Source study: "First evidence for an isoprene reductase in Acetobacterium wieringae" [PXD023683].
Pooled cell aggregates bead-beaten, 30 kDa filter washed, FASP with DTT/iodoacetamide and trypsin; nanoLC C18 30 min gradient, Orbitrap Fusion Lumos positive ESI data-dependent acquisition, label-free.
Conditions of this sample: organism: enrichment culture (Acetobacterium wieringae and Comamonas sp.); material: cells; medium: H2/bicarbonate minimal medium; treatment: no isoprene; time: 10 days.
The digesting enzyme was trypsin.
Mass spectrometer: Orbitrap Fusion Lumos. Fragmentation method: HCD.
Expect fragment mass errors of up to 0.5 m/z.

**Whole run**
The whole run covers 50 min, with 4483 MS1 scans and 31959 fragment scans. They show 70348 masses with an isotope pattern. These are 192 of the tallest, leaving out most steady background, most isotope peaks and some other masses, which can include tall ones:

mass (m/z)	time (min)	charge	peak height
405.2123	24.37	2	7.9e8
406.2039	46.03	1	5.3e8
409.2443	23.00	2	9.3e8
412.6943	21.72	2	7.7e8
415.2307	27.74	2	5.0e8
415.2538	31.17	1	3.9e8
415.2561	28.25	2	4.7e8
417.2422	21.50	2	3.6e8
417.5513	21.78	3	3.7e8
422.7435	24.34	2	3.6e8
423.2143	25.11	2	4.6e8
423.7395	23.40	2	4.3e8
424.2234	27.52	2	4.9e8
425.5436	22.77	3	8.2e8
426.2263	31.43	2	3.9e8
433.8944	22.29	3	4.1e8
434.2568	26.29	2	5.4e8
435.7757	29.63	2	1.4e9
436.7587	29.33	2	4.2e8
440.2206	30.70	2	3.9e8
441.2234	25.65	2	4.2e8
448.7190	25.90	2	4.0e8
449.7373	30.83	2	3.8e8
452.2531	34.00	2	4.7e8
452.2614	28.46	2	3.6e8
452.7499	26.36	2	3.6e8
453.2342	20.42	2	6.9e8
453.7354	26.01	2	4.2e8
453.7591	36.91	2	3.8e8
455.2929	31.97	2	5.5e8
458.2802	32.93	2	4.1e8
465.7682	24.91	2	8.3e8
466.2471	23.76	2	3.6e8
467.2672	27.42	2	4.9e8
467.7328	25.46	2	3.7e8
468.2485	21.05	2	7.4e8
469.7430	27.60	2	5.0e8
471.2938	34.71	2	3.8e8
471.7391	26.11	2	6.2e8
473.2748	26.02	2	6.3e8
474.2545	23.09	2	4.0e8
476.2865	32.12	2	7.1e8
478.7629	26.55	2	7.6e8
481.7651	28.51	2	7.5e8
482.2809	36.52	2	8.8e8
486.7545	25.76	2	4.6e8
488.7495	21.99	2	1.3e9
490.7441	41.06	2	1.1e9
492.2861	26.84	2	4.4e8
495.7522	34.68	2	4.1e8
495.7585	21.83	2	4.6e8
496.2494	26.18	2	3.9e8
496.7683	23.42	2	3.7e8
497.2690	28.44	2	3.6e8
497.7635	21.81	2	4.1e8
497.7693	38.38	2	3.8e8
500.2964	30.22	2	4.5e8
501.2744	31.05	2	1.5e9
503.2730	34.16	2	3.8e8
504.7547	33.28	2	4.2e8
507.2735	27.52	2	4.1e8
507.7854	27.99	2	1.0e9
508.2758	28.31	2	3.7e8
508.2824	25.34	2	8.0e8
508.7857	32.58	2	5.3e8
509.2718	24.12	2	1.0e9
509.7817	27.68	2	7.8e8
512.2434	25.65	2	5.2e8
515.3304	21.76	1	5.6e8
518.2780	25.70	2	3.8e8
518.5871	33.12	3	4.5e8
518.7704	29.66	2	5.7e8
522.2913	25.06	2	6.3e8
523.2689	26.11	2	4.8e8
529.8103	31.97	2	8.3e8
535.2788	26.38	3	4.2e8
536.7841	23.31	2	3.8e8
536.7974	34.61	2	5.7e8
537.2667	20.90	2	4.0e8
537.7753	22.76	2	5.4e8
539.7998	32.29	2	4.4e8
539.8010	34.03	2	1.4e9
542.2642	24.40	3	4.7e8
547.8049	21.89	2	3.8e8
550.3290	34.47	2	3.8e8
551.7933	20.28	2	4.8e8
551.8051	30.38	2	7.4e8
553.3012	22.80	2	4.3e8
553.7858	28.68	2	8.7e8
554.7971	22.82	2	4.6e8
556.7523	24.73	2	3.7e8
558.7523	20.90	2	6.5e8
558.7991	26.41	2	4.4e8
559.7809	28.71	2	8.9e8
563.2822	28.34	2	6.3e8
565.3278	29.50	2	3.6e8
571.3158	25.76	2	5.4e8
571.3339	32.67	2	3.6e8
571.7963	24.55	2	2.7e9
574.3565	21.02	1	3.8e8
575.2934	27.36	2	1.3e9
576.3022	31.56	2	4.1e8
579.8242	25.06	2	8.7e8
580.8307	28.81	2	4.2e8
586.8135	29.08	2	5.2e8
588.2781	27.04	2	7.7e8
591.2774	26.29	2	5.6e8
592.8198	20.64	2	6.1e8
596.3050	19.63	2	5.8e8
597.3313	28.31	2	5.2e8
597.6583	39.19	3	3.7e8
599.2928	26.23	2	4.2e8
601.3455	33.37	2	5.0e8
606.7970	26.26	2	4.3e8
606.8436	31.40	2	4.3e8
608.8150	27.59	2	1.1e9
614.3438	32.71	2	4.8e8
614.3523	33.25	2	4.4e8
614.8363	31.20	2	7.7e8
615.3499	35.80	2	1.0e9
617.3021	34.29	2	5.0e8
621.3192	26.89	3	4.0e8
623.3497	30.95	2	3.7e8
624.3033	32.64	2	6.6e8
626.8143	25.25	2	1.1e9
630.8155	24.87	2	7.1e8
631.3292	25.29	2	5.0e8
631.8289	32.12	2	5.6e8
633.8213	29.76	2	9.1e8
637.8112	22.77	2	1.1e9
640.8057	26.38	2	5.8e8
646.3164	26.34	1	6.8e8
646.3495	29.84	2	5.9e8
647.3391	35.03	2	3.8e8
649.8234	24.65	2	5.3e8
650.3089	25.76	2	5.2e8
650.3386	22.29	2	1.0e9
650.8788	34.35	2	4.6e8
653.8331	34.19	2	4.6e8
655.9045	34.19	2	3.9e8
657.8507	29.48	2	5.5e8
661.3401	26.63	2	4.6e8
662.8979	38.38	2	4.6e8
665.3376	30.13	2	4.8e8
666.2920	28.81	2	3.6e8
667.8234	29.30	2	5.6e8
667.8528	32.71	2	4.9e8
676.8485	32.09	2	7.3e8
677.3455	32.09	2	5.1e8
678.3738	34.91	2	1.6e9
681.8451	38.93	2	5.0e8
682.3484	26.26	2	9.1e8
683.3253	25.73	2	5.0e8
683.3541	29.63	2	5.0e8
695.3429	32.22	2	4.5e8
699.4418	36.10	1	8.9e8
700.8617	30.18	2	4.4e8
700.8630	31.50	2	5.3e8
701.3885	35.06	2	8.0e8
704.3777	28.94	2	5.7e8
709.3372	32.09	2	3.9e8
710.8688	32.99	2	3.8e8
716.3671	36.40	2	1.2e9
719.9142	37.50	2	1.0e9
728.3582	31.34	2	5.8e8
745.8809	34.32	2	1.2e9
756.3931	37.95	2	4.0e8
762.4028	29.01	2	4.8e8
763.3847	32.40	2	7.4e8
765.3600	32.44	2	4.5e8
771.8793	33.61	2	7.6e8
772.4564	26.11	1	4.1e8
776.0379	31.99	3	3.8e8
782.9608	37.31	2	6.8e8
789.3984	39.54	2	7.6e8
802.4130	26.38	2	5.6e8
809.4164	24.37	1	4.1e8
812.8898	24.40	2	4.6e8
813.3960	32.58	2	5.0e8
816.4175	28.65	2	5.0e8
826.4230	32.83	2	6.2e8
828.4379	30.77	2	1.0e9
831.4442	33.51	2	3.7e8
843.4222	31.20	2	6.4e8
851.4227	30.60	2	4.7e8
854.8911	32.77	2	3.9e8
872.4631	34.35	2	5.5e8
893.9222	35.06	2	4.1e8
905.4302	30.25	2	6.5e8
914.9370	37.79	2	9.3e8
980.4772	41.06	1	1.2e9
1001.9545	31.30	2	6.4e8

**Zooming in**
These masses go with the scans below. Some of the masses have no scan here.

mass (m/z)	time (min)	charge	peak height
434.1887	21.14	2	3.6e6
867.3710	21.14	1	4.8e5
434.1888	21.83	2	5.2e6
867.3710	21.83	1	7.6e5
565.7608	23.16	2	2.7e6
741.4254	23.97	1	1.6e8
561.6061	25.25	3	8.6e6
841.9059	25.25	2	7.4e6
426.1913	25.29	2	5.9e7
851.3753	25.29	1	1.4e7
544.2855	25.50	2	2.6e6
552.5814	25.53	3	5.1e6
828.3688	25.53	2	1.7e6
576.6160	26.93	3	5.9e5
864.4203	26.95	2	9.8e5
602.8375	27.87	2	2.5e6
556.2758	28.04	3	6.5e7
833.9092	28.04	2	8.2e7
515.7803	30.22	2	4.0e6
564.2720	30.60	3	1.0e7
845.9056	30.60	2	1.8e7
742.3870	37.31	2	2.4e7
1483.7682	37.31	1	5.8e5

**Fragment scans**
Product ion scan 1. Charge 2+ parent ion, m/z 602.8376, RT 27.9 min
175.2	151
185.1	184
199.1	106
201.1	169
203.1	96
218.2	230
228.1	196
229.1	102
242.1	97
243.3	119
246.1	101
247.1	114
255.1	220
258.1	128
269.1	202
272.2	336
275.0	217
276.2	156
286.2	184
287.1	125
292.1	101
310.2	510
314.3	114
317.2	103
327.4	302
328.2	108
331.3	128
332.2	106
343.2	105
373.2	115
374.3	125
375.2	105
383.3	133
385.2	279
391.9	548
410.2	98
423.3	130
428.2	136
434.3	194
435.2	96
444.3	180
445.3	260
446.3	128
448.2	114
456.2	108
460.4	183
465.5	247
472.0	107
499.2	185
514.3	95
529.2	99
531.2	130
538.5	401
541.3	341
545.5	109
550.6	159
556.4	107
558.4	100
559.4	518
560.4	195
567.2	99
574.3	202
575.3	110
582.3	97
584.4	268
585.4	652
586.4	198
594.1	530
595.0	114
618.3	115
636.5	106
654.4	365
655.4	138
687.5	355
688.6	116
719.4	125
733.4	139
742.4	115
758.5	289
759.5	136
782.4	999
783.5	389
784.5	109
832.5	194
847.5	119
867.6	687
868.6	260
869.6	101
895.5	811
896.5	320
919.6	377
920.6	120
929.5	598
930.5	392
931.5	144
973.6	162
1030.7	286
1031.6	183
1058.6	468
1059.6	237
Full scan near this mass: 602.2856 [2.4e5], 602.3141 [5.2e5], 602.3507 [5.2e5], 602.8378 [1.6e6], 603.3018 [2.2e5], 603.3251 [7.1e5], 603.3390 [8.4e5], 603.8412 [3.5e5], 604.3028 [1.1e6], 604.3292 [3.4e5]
Peptide matches:
- ERPSAIQLYK: good, 90%
Peak assignments: 258.1 a2+, 269.1 b2-NH3+, 286.2 b2+, 310.2 y2+, 391.9 b7++, 423.3 y3+, 460.4 y8++, 538.5 y9++, 541.3 b5+, 594.1 precursor-H2O++, 654.4 b6+, 655.4 b6+ isotope, 782.4 b7+, 783.5 b7+ isotope, 895.5 b8+, 896.5 b8+ isotope, 919.6 y8+, 920.6 y8+ isotope, 1058.6 b9+, 1059.6 b9+ isotope

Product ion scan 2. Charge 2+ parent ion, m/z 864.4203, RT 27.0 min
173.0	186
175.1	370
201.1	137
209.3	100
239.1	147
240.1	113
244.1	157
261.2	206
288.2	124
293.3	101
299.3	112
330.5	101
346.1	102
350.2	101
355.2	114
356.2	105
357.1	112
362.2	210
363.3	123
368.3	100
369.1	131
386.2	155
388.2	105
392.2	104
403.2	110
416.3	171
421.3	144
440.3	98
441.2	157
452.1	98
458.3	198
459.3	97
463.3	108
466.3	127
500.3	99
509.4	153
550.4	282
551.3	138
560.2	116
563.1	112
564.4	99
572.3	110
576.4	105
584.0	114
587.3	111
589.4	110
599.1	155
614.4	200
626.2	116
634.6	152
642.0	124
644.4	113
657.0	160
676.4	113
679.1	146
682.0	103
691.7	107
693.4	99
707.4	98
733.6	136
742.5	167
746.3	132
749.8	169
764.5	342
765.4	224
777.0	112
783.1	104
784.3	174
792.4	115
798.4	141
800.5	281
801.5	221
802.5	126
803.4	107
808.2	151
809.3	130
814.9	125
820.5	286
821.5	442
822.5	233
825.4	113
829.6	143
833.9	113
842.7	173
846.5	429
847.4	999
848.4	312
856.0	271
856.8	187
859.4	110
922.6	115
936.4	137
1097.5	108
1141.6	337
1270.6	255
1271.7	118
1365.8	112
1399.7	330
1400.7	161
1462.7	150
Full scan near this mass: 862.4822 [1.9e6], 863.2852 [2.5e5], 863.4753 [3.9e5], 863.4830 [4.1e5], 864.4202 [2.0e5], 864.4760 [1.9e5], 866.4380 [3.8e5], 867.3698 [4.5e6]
Peptide matches:
- SLKEEGYEIESTTNK: firm, 99%
Peak assignments: 201.1 b2+, 261.2 y2+, 362.2 y3+, 440.3 b4-H2O+, 458.3 b4+, 463.3 y4+, 550.4 y5+, 551.3 y5+ isotope, 587.3 b5+, 644.4 b6+, 764.5 y13++, 792.4 y7+, 936.4 b8+, 1141.6 y10+, 1270.6 y11+, 1271.7 y11+ isotope, 1399.7 y12+, 1400.7 y12+ isotope

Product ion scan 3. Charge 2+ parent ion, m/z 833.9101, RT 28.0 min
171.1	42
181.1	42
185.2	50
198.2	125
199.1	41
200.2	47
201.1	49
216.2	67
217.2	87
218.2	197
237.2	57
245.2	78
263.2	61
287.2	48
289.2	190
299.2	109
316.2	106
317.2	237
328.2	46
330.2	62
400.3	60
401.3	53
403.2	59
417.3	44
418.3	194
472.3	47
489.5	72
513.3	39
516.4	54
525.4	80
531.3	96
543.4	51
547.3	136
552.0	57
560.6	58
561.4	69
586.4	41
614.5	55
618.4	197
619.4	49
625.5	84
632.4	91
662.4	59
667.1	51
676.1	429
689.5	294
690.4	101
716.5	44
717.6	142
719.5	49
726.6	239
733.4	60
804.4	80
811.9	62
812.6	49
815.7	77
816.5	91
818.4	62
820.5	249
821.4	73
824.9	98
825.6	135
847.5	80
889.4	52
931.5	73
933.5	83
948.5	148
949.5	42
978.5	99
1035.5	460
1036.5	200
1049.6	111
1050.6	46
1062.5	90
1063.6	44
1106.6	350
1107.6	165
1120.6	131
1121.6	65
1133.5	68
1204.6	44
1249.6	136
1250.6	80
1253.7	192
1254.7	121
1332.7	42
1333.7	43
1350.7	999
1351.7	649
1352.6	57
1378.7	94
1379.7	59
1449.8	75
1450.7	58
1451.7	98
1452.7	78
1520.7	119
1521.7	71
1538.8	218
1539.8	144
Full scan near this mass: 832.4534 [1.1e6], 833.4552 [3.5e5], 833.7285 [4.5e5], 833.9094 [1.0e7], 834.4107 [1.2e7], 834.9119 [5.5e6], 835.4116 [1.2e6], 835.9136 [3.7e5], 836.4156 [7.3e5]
Peptide matches:
- KSTPFASQMAAEEAAK: firm, 99%
Peak assignments: 198.2 b2-H2O+, 200.2 y2-H2O+, 201.1 y2-NH3+, 216.2 b2+, 218.2 y2+, 289.2 y3+ or a3+, 299.2 b3-H2O+, 317.2 b3+, 400.3 y4-H2O+, 418.3 y4+, 525.4 b10++, 543.4 b5-H2O+, 547.3 y5+, 561.4 b5+, 614.5 b6-H2O+, 618.4 y6+, 619.4 y6+ isotope, 625.5 b12++, 632.4 b6+, 676.1 y13++, 689.5 y7+, 690.4 y7+ isotope, 719.5 b7+, 726.6 y14++, 820.5 y8+, 821.4 y8+ isotope, 824.9 precursor-H2O++, 847.5 b8+, 931.5 y9-NH3+, 948.5 y9+, 949.5 y9+ isotope, 978.5 b9+, 1035.5 y10+, 1036.5 y10+ isotope, 1049.6 b10+, 1050.6 b10+ isotope, 1106.6 y11+, 1107.6 y11+ isotope, 1120.6 b11+, 1121.6 b11+ isotope, 1249.6 b12+, 1250.6 b12+ isotope, 1253.7 y12+, 1254.7 y12+ isotope, 1332.7 y13-H2O+, 1333.7 y13-NH3+, 1350.7 y13+, 1351.7 y13+ isotope, 1378.7 b13+, 1379.7 b13+ isotope, 1449.8 b14+, 1450.7 b14+ isotope, 1451.7 y14+, 1452.7 y14+ isotope, 1520.7 b15+, 1538.8 y15+, 1539.8 y15+ isotope

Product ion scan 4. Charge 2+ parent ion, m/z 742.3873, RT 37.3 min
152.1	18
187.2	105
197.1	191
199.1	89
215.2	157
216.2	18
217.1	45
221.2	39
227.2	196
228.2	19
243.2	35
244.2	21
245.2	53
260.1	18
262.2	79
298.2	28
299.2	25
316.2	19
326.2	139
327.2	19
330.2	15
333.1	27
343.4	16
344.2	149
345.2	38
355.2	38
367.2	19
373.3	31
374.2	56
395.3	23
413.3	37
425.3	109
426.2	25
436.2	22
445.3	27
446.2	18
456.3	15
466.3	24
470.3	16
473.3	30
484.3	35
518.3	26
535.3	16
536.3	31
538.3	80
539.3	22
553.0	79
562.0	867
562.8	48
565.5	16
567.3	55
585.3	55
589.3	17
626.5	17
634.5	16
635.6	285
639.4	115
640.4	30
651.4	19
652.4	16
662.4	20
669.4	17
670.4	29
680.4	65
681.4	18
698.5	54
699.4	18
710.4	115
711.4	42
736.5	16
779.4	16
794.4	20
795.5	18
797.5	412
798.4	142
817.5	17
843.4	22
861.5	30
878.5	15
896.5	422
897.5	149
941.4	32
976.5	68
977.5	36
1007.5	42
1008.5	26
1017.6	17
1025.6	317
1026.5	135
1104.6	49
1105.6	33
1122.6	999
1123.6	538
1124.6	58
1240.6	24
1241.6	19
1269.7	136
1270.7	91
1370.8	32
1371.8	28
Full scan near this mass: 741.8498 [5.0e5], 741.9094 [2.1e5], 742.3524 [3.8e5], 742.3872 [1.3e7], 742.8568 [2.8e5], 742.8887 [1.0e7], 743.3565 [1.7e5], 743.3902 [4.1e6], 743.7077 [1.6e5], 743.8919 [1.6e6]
Peptide matches:
- LTFPEVSATLYDK: firm, 99%
Peak assignments: 187.2 a2+, 197.1 b2-H2O+, 215.2 b2+, 245.2 y2-NH3+, 262.2 y2+, 344.2 b3-H2O+, 425.3 y3+, 426.2 y3+ isotope, 538.3 y4+, 539.3 y4+ isotope, 562.0 y10++, 635.6 y11++, 639.4 y5+, 640.4 y5+ isotope, 710.4 y6+, 711.4 y6+ isotope, 797.5 y7+, 798.4 y7+ isotope, 896.5 y8+, 897.5 y8+ isotope, 1007.5 y9-H2O+, 1025.6 y9+, 1026.5 y9+ isotope, 1104.6 y10-H2O+, 1122.6 y10+, 1123.6 y10+ isotope, 1269.7 y11+, 1270.7 y11+ isotope, 1370.8 y12+, 1371.8 y12+ isotope

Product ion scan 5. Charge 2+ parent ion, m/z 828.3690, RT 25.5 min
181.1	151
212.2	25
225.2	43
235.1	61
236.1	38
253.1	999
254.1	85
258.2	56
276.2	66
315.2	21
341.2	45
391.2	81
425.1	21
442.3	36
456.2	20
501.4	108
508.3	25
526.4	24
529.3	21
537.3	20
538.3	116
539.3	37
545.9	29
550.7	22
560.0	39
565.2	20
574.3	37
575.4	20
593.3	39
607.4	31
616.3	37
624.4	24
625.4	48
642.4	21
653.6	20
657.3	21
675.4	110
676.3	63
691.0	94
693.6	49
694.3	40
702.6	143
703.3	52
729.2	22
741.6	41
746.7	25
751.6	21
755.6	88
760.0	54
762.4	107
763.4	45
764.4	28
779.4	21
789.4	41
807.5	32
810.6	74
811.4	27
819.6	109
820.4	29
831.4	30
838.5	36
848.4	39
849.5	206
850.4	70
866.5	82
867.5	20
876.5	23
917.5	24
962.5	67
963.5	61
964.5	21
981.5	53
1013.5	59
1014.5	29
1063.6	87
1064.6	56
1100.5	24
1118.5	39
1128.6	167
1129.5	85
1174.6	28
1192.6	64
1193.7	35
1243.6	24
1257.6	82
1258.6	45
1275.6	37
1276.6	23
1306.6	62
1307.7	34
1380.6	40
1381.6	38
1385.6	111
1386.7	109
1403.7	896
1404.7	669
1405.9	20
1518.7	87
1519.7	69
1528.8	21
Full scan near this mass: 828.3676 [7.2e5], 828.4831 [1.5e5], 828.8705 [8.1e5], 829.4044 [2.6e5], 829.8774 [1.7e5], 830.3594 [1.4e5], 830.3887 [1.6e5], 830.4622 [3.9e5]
Peptide matches:
- HDPNETISSHFDEK: firm, 99%
Peak assignments: 225.2 a2+, 235.1 b2-H2O+, 253.1 b2+, 258.2 y2-H2O+, 276.2 y2+, 391.2 y3+, 538.3 y4+, 539.3 y4+ isotope, 565.2 a5+, 593.3 b5+, 657.3 y5-H2O+, 675.4 y5+, 691.0 b12++, 694.3 b6+, 702.6 y12++, 755.6 b13++, 762.4 y6+, 763.4 y6+ isotope, 789.4 b7-H2O+, 807.5 b7+, 819.6 precursor-H2O++, 831.4 y7-H2O+, 849.5 y7+, 850.4 y7+ isotope, 866.5 a8+, 876.5 b8-H2O+, 962.5 y8+, 981.5 b9+, 1063.6 y9+, 1064.6 y9+ isotope, 1100.5 b10-H2O+, 1118.5 b10+, 1174.6 y10-H2O+, 1192.6 y10+, 1193.7 y10+ isotope, 1306.6 y11+, 1307.7 y11+ isotope, 1380.6 b12+, 1381.6 b12+ isotope, 1385.6 y12-H2O+, 1403.7 y12+, 1404.7 y12+ isotope, 1518.7 y13+, 1519.7 y13+ isotope

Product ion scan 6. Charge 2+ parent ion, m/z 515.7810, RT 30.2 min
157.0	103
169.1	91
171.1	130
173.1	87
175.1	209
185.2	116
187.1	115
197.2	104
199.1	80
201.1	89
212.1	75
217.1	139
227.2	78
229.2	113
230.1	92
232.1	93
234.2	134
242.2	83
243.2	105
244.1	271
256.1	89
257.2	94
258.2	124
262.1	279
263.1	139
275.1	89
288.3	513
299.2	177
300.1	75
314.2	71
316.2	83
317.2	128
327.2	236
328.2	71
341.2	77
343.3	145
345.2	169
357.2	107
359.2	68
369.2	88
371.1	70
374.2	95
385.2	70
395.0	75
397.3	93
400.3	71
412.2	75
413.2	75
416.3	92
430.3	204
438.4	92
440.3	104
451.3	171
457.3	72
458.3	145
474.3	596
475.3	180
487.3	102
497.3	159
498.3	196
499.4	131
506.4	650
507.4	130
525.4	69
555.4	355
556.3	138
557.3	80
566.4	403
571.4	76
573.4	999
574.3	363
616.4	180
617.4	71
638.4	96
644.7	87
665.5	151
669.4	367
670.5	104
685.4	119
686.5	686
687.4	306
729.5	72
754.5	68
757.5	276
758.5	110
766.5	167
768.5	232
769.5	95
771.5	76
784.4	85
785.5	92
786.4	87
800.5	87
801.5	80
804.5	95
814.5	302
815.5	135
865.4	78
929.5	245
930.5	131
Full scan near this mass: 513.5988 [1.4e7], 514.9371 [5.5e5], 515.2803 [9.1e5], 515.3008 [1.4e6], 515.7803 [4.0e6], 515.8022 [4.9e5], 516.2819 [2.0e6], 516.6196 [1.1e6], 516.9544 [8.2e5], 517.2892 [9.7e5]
Peptide matches:
- TN[Deamidated]GAIVGELR: firm, 98%
Peak assignments: 175.1 y1+, 199.1 b2-H2O+, 217.1 b2+, 256.1 b3-H2O+, 288.3 y2+, 317.2 a4+, 327.2 b4-H2O+, 345.2 b4+, 400.3 y3-NH3+, 440.3 b5-H2O+, 457.3 y4-NH3+, 458.3 b5+, 474.3 y4+, 475.3 y4+ isotope, 506.4 precursor-H2O++, 573.4 y5+, 574.3 y5+ isotope, 669.4 y6-NH3+, 670.5 y6-NH3+ isotope, 686.5 y6+, 687.4 y6+ isotope, 757.5 y7+, 758.5 y7+ isotope, 814.5 y8+, 815.5 y8+ isotope, 929.5 y9+, 930.5 y9+ isotope

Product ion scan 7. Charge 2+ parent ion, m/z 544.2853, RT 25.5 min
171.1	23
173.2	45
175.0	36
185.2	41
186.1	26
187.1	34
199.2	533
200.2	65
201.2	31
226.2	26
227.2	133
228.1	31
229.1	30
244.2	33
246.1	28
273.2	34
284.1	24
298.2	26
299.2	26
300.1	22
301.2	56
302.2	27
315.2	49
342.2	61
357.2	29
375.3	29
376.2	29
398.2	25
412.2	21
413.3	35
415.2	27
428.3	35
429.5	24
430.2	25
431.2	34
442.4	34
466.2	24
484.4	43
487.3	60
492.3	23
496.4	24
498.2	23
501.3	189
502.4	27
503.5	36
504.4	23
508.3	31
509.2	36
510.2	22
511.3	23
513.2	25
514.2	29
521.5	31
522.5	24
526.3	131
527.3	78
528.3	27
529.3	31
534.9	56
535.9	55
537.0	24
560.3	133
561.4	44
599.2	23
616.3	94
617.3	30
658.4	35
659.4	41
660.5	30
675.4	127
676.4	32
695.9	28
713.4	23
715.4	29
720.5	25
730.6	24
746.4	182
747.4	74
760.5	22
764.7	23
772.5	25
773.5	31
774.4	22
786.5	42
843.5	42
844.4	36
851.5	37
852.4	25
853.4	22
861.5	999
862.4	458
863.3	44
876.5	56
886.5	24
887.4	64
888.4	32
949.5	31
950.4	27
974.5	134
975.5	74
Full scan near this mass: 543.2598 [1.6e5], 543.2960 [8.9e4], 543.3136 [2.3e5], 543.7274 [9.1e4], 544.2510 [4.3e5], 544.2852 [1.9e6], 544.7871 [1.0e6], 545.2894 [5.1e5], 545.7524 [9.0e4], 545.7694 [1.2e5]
Peptide matches:
- LIDADGQEVK: firm, 99%
Peak assignments: 199.2 a2+, 227.2 b2+, 246.1 y2+, 342.2 b3+, 357.2 y3-H2O+, 375.3 y3+, 413.3 b4+, 560.3 y5+, 561.4 y5+ isotope, 675.4 y6+, 676.4 y6+ isotope, 713.4 b7+, 746.4 y7+, 747.4 y7+ isotope, 861.5 y8+, 862.4 y8+ isotope, 974.5 y9+, 975.5 y9+ isotope

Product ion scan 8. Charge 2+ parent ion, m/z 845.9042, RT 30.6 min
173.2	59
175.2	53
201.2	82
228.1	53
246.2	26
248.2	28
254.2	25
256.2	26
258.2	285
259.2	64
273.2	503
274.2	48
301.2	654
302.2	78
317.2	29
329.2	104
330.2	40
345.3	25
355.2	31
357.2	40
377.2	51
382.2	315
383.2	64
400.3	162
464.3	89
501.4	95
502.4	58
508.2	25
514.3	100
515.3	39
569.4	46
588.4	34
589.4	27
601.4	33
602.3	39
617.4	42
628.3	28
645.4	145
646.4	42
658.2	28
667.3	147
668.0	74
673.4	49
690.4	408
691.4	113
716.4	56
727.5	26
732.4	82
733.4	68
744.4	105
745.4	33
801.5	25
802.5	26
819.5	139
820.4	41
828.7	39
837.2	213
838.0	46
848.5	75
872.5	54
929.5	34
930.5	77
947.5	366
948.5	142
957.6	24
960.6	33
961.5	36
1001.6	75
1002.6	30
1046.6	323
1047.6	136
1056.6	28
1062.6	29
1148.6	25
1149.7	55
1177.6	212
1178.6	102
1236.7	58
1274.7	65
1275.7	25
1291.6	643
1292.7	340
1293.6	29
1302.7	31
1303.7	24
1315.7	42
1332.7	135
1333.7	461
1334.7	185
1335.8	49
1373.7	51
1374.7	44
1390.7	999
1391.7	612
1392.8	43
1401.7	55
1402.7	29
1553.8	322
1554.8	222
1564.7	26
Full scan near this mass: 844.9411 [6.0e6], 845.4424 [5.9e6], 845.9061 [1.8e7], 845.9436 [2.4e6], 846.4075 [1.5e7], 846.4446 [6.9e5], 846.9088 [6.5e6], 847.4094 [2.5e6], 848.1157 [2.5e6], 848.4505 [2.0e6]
Peptide matches:
- HYVNMVQEPEFAAR: firm, 99%
Peak assignments: 175.2 y1+, 228.1 y2-H2O+, 246.2 y2+, 273.2 a2+, 301.2 b2+, 317.2 y3+, 382.2 b3-H2O+, 400.3 b3+, 464.3 y4+, 501.4 b8++, 514.3 b4+, 515.3 b4+ isotope, 617.4 a5+, 628.3 b5-NH3+, 645.4 b5+, 673.4 y6-NH3+, 690.4 y6+, 691.4 y6+ isotope, 716.4 a6+, 727.5 b6-NH3+, 744.4 b6+, 745.4 b6+ isotope, 801.5 y7-H2O+, 802.5 y7-NH3+, 819.5 y7+, 820.4 y7+ isotope, 837.2 precursor-H2O++, 872.5 b7+, 929.5 y8-H2O+, 930.5 y8-NH3+, 947.5 y8+, 948.5 y8+ isotope, 1001.6 b8+, 1002.6 b8+ isotope, 1046.6 y9+, 1047.6 y9+ isotope, 1177.6 y10+, 1178.6 y10+ isotope, 1274.7 y11-NH3+, 1275.7 y11-NH3+ isotope, 1291.6 y11+, 1292.7 y11+ isotope, 1373.7 y12-NH3+, 1374.7 b11+, 1390.7 y12+, 1391.7 y12+ isotope, 1553.8 y13+, 1554.8 y13+ isotope

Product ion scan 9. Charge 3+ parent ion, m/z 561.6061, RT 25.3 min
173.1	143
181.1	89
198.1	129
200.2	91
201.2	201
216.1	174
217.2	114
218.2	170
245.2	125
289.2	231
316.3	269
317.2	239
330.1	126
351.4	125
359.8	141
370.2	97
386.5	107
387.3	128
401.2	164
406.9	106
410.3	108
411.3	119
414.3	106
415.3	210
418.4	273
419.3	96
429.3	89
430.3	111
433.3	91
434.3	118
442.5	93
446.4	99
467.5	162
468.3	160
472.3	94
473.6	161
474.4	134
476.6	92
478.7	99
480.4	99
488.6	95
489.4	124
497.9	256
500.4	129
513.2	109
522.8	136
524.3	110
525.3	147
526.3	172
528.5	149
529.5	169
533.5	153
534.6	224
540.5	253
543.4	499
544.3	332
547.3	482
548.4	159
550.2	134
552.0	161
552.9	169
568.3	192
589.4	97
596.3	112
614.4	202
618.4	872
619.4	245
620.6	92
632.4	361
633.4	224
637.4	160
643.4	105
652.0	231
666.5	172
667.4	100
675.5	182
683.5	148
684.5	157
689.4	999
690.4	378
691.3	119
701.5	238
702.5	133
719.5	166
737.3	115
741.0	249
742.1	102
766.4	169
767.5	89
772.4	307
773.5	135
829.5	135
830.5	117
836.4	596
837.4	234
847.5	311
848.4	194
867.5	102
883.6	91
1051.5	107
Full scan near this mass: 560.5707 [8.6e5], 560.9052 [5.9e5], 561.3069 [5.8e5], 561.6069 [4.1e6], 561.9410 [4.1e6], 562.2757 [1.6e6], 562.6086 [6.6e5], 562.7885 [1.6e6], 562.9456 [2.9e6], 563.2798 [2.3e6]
Against scan 3, the neutral mass is about 15.99 Da heavier. The peaks in common include scan 3's b6+, b7+, b8+, y2+, y4+, y5+, y6+ and y7+. Shifted by that mass, divided by the ion's charge: scan 3's b10++ to 533.5, y8+ to 836.4, y10+ to 1051.5.
Peptide matches:
- KSTPFASQM[Oxidation]AAEEAAK: firm, 99%
Peak assignments: 200.2 y2-H2O+, 216.1 b2+, 218.2 y2+, 289.2 y3+, 401.2 y4-NH3+, 414.3 b4+, 418.4 y4+, 419.3 y4+ isotope, 497.9 b9++, 526.3 y10++, 533.5 b10++, 543.4 b5-H2O+, 547.3 y5+, 548.4 y5+ isotope, 614.4 b6-H2O+, 618.4 y6+, 619.4 y6+ isotope, 632.4 b6+, 689.4 y7+, 690.4 y7+ isotope, 719.5 b7+, 836.4 y8+, 837.4 y8+ isotope, 847.5 b8+, 848.4 b8+ isotope, 1051.5 y10+

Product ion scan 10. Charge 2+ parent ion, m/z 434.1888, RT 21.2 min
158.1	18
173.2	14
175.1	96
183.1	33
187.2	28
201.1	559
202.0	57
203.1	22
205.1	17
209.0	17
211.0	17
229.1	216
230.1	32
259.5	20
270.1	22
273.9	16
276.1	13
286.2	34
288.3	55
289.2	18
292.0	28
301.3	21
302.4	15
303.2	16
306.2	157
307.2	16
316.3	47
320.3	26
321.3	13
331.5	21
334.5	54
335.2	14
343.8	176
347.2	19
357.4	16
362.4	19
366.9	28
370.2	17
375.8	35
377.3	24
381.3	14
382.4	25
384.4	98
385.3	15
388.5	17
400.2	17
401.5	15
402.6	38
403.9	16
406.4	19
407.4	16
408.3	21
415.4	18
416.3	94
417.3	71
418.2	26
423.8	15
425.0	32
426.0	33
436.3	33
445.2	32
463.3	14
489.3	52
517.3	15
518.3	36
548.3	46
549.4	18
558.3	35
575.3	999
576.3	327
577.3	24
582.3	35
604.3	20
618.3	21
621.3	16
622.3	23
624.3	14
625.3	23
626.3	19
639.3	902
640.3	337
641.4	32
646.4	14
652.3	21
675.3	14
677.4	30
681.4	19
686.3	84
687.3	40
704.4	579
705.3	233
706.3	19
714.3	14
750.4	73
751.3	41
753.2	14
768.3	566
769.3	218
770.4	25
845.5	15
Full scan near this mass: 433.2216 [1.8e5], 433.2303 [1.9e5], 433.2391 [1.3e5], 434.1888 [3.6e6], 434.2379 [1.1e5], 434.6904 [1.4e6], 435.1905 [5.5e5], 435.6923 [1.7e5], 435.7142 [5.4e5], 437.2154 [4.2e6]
Peptide matches:
- VEGM[Oxidation]EMR: good, 95%
Peak assignments: 175.1 y1+, 201.1 a2+, 229.1 b2+, 286.2 b3+, 306.2 y2+, 582.3 y4+, 622.3 y5-NH3+, 639.3 y5+, 640.3 y5+ isotope, 750.4 y6-H2O+, 768.3 y6+, 769.3 y6+ isotope

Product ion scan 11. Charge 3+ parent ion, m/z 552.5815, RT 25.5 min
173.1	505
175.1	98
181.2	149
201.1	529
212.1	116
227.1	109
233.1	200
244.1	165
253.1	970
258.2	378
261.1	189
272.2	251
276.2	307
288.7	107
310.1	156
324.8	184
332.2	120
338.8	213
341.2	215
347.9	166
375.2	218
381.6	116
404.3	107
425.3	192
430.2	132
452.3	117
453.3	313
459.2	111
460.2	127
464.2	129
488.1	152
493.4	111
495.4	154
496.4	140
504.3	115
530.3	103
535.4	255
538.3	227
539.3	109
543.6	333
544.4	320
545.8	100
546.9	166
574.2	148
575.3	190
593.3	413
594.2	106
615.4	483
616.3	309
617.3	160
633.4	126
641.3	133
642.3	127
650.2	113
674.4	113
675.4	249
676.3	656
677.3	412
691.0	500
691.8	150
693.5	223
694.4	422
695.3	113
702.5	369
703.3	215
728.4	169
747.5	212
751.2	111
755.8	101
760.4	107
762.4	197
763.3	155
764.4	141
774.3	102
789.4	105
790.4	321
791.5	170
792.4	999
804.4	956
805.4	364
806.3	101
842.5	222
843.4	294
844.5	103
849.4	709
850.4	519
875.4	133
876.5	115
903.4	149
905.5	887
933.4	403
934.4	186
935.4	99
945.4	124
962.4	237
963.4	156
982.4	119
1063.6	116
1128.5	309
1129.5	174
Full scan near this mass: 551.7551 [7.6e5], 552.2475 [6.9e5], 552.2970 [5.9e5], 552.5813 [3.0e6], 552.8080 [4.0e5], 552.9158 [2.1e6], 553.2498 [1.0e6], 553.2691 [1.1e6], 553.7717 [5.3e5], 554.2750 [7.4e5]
The same neutral mass as scan 5, at another charge and at about the same time. Shared peaks include that scan's y2+, y4+, y5+, y6+, y7+, y8+, y9+ and y12++.
Peptide matches:
- HDPNETISSHFDEK: firm, 99%
Peak assignments: 253.1 b2+, 276.2 y2+, 332.2 b3-H2O+, 347.9 b6++, 404.3 b7++, 425.3 y7++, 464.2 b4+, 538.3 y4+, 539.3 y4+ isotope, 575.3 b5-H2O+, 593.3 b5+, 594.2 b5+ isotope, 633.4 b11++, 675.4 y5+, 676.3 b6-H2O+, 691.0 b12++, 694.4 b6+, 695.3 b6+ isotope, 702.5 y12++, 762.4 y6+, 789.4 b7-H2O+, 849.4 y7+, 962.4 y8+, 963.4 y8+ isotope, 1063.6 y9+

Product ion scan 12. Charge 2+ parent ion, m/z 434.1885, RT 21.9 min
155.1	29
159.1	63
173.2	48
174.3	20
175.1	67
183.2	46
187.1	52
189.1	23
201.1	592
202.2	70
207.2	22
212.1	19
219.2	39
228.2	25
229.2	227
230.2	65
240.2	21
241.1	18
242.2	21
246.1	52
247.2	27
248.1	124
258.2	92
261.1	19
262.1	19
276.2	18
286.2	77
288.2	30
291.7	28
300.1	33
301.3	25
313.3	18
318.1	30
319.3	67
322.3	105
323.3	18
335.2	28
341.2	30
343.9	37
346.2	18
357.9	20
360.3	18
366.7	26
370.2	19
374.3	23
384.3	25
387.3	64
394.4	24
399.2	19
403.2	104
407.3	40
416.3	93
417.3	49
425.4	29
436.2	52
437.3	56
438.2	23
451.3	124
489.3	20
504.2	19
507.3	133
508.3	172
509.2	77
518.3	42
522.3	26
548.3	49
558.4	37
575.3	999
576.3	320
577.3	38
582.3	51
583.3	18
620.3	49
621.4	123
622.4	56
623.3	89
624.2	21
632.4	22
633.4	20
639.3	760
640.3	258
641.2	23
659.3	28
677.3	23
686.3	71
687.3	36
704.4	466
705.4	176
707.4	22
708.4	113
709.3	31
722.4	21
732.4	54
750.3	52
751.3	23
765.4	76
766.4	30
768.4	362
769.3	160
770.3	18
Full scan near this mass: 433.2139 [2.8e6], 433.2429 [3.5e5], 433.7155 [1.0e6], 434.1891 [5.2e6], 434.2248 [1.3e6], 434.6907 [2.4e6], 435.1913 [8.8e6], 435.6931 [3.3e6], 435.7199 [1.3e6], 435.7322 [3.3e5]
The same precursor as scan 10. A modification may sit on another residue here, which would move the fragments between the two sites. Recurring here: that scan's b2+, b3+, y1+, y4+, y5+ and y6+.
Peptide matches:
- VEGMEM[Oxidation]R: firm, 99%
Peak assignments: 175.1 y1+, 201.1 a2+, 229.2 b2+, 258.2 a3+, 286.2 b3+, 322.3 y2+, 451.3 y3+, 582.3 y4+, 583.3 y4+ isotope, 621.4 y5-H2O+, 639.3 y5+, 640.3 y5+ isotope, 750.3 y6-H2O+, 768.4 y6+, 769.3 y6+ isotope

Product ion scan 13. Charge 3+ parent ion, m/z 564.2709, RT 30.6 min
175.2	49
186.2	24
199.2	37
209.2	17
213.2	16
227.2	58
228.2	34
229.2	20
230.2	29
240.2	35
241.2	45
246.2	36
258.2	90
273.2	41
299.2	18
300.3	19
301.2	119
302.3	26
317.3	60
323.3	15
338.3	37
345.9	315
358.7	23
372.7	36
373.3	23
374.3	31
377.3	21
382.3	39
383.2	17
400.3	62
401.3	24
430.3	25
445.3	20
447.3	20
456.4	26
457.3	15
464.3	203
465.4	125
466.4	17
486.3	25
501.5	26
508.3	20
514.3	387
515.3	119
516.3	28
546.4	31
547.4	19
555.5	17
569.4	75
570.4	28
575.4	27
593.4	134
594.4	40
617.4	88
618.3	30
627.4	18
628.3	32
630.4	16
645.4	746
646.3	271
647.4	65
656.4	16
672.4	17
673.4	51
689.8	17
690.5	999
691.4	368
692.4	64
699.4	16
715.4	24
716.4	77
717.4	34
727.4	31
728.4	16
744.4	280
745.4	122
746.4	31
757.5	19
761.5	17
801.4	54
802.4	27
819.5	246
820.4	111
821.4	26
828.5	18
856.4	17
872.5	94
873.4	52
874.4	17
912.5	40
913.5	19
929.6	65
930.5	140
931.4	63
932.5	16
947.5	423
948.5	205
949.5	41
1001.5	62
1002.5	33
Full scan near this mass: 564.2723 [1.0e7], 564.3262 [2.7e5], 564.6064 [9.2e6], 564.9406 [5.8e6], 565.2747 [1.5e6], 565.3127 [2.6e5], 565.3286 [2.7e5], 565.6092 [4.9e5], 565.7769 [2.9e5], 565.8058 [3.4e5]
The same neutral mass as scan 8, at another charge and at about the same time. The peaks in common include scan 8's b8+, y1+, y2+, y3+, y4+, y6+, y7+ and y8+.
Peptide matches:
- HYVNMVQEPEFAAR: firm, 99%
Peak assignments: 175.2 y1+, 246.2 y2+, 273.2 a2+, 301.2 b2+, 317.3 y3+, 345.9 y6++, 400.3 b3+, 447.3 y4-NH3+, 464.3 y4+, 514.3 b4+, 515.3 b4+ isotope, 575.4 y5-H2O+, 593.4 y5+, 594.4 y5+ isotope, 617.4 a5+, 628.3 b5-NH3+, 645.4 b5+, 673.4 y6-NH3+, 690.5 y6+, 691.4 y6+ isotope, 727.4 b6-NH3+, 728.4 b6-NH3+ isotope, 744.4 b6+, 745.4 b6+ isotope, 819.5 y7+, 820.4 y7+ isotope, 872.5 b7+, 873.4 b7+ isotope, 930.5 y8-NH3+, 931.4 y8-NH3+ isotope, 947.5 y8+, 948.5 y8+ isotope, 1001.5 b8+, 1002.5 b8+ isotope

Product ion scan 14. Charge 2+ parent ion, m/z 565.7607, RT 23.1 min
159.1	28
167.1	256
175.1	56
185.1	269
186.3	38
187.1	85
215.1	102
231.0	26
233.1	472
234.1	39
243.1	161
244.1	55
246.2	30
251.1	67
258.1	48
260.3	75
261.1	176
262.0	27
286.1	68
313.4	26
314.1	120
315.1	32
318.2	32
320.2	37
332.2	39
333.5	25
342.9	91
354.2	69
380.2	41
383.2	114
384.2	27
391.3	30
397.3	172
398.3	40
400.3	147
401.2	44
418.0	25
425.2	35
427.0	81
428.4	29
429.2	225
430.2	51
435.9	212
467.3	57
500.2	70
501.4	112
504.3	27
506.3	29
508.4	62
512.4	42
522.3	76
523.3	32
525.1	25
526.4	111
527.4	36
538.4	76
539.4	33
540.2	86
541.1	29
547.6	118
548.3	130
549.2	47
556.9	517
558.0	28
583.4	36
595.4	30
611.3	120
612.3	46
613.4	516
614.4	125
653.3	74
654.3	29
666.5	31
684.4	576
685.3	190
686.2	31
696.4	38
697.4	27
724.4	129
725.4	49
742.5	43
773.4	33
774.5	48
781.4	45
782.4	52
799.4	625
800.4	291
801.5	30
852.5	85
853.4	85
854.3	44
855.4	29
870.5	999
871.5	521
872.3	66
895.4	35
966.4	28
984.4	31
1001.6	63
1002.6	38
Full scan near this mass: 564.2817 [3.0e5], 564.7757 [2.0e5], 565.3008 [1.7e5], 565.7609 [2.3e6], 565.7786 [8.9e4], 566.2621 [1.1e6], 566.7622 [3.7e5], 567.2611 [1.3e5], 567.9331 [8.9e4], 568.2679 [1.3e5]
Peptide matches:
- EMADASEHLK: firm, 99%
Peak assignments: 233.1 a2+, 243.1 b2-H2O+, 260.3 y2+, 261.1 b2+, 314.1 b3-H2O+, 332.2 b3+, 342.9 y6++, 380.2 y3-NH3+, 397.3 y3+, 398.3 y3+ isotope, 400.3 y7++, 429.2 b4-H2O+, 435.9 y8++, 500.2 b5-H2O+, 501.4 y9++, 508.4 y4-H2O+, 526.4 y4+, 527.4 y4+ isotope, 556.9 precursor-H2O++, 595.4 y5-H2O+, 613.4 y5+, 614.4 y5+ isotope, 666.5 y6-H2O+, 684.4 y6+, 685.3 y6+ isotope, 781.4 y7-H2O+, 782.4 y7-NH3+, 799.4 y7+, 800.4 y7+ isotope, 852.5 y8-H2O+, 870.5 y8+, 871.5 y8+ isotope, 966.4 b9-H2O+, 1001.6 y9+, 1002.6 y9+ isotope

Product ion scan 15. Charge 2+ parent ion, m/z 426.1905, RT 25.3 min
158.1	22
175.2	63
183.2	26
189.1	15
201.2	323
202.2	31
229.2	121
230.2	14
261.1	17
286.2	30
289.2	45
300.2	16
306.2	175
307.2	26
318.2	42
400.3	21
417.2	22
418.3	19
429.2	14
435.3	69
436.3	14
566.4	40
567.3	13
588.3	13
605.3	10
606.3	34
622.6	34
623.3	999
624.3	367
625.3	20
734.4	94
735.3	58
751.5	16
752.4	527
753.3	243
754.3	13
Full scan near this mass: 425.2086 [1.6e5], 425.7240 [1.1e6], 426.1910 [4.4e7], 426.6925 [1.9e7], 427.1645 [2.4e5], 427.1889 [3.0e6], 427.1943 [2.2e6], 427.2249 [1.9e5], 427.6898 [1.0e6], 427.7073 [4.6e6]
Against scan 12, the neutral mass is about 16.00 Da lighter. Recurring here: scan 12's b2+, b3+ and y1+. Moved by the same mass: scan 12's y2+ to 306.2, y3+ to 435.3, y4+ to 566.4, y5+ to 623.3, y6+ to 752.4.
Peptide matches:
- VEGMEMR: firm, 99%
Peak assignments: 158.1 y1-NH3+, 175.2 y1+, 201.2 a2+, 229.2 b2+, 286.2 b3+, 289.2 y2-NH3+, 306.2 y2+, 400.3 b4-NH3+, 435.3 y3+, 436.3 y3+ isotope, 566.4 y4+, 567.3 y4+ isotope, 605.3 y5-H2O+, 606.3 y5-NH3+, 623.3 y5+, 624.3 y5+ isotope, 734.4 y6-H2O+, 752.4 y6+, 753.3 y6+ isotope

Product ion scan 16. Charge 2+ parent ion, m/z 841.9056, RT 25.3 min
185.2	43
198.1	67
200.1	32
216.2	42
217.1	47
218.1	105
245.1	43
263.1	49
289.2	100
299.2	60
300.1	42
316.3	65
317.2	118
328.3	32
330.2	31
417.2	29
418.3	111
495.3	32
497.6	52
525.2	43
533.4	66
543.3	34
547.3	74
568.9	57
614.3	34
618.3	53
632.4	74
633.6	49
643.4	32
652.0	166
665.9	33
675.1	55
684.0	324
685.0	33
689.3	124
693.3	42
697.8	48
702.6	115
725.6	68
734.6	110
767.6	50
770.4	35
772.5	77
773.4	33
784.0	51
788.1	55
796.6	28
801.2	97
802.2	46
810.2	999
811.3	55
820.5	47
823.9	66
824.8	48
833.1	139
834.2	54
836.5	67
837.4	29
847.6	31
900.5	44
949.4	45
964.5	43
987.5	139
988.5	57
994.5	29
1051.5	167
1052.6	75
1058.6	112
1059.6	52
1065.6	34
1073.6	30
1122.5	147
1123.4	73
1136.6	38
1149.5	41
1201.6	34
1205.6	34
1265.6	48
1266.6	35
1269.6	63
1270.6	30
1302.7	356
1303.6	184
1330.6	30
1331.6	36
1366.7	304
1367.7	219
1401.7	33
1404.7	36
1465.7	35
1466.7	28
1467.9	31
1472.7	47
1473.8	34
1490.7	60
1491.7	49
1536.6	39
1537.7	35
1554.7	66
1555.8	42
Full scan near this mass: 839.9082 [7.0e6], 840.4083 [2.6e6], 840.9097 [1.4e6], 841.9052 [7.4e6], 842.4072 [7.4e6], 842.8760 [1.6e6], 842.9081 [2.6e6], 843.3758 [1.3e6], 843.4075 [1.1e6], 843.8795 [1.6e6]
Same neutral mass as scan 9, in a different charge state and at about the same time. Recurring here: that scan's b8+, y2+, y4+, y5+, y6+, y7+, y8+ and y10+.
Peptide matches:
- KSTPFASQM[Oxidation]AAEEAAK: firm, 99%
Peak assignments: 198.1 b2-H2O+, 200.1 y2-H2O+, 216.2 b2+, 218.1 y2+, 289.2 y3+ or a3+, 299.2 b3-H2O+, 317.2 b3+, 418.3 y4+, 533.4 a5+, 543.3 b5-H2O+, 547.3 y5+, 614.3 b6-H2O+, 618.3 y6+, 632.4 b6+, 684.0 y13++, 689.3 y7+, 734.6 y14++, 833.1 precursor-H2O++, 836.5 y8+, 837.4 y8+ isotope, 847.6 b8+, 964.5 y9+, 994.5 b9+, 1051.5 y10+, 1052.6 y10+ isotope, 1065.6 b10+, 1122.5 y11+, 1123.4 y11+ isotope, 1136.6 b11+, 1265.6 b12+, 1266.6 b12+ isotope, 1269.6 y12+, 1270.6 y12+ isotope, 1366.7 y13+, 1367.7 y13+ isotope, 1465.7 b14+, 1466.7 b14+ isotope, 1554.7 y15+, 1555.8 y15+ isotope

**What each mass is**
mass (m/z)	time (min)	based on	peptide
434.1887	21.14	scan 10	VEGM[Oxidation]EMR
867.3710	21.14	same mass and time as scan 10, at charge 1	VEGM[Oxidation]EMR
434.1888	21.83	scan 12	VEGMEM[Oxidation]R
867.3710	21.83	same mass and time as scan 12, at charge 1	VEGMEM[Oxidation]R
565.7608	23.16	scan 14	EMADASEHLK
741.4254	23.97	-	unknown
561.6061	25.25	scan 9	KSTPFASQM[Oxidation]AAEEAAK
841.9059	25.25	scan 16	KSTPFASQM[Oxidation]AAEEAAK
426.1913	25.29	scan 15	VEGMEMR
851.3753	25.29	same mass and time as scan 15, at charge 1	VEGMEMR
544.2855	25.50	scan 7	LIDADGQEVK
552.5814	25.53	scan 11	HDPNETISSHFDEK
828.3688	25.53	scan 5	HDPNETISSHFDEK
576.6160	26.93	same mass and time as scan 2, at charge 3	SLKEEGYEIESTTNK
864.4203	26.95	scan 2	SLKEEGYEIESTTNK
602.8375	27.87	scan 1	ERPSAIQLYK
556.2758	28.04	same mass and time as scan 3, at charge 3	KSTPFASQMAAEEAAK
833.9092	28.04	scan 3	KSTPFASQMAAEEAAK
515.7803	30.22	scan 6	TN[Deamidated]GAIVGELR
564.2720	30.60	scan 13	HYVNMVQEPEFAAR
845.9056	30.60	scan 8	HYVNMVQEPEFAAR
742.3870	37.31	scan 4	LTFPEVSATLYDK
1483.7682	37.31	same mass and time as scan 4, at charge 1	LTFPEVSATLYDK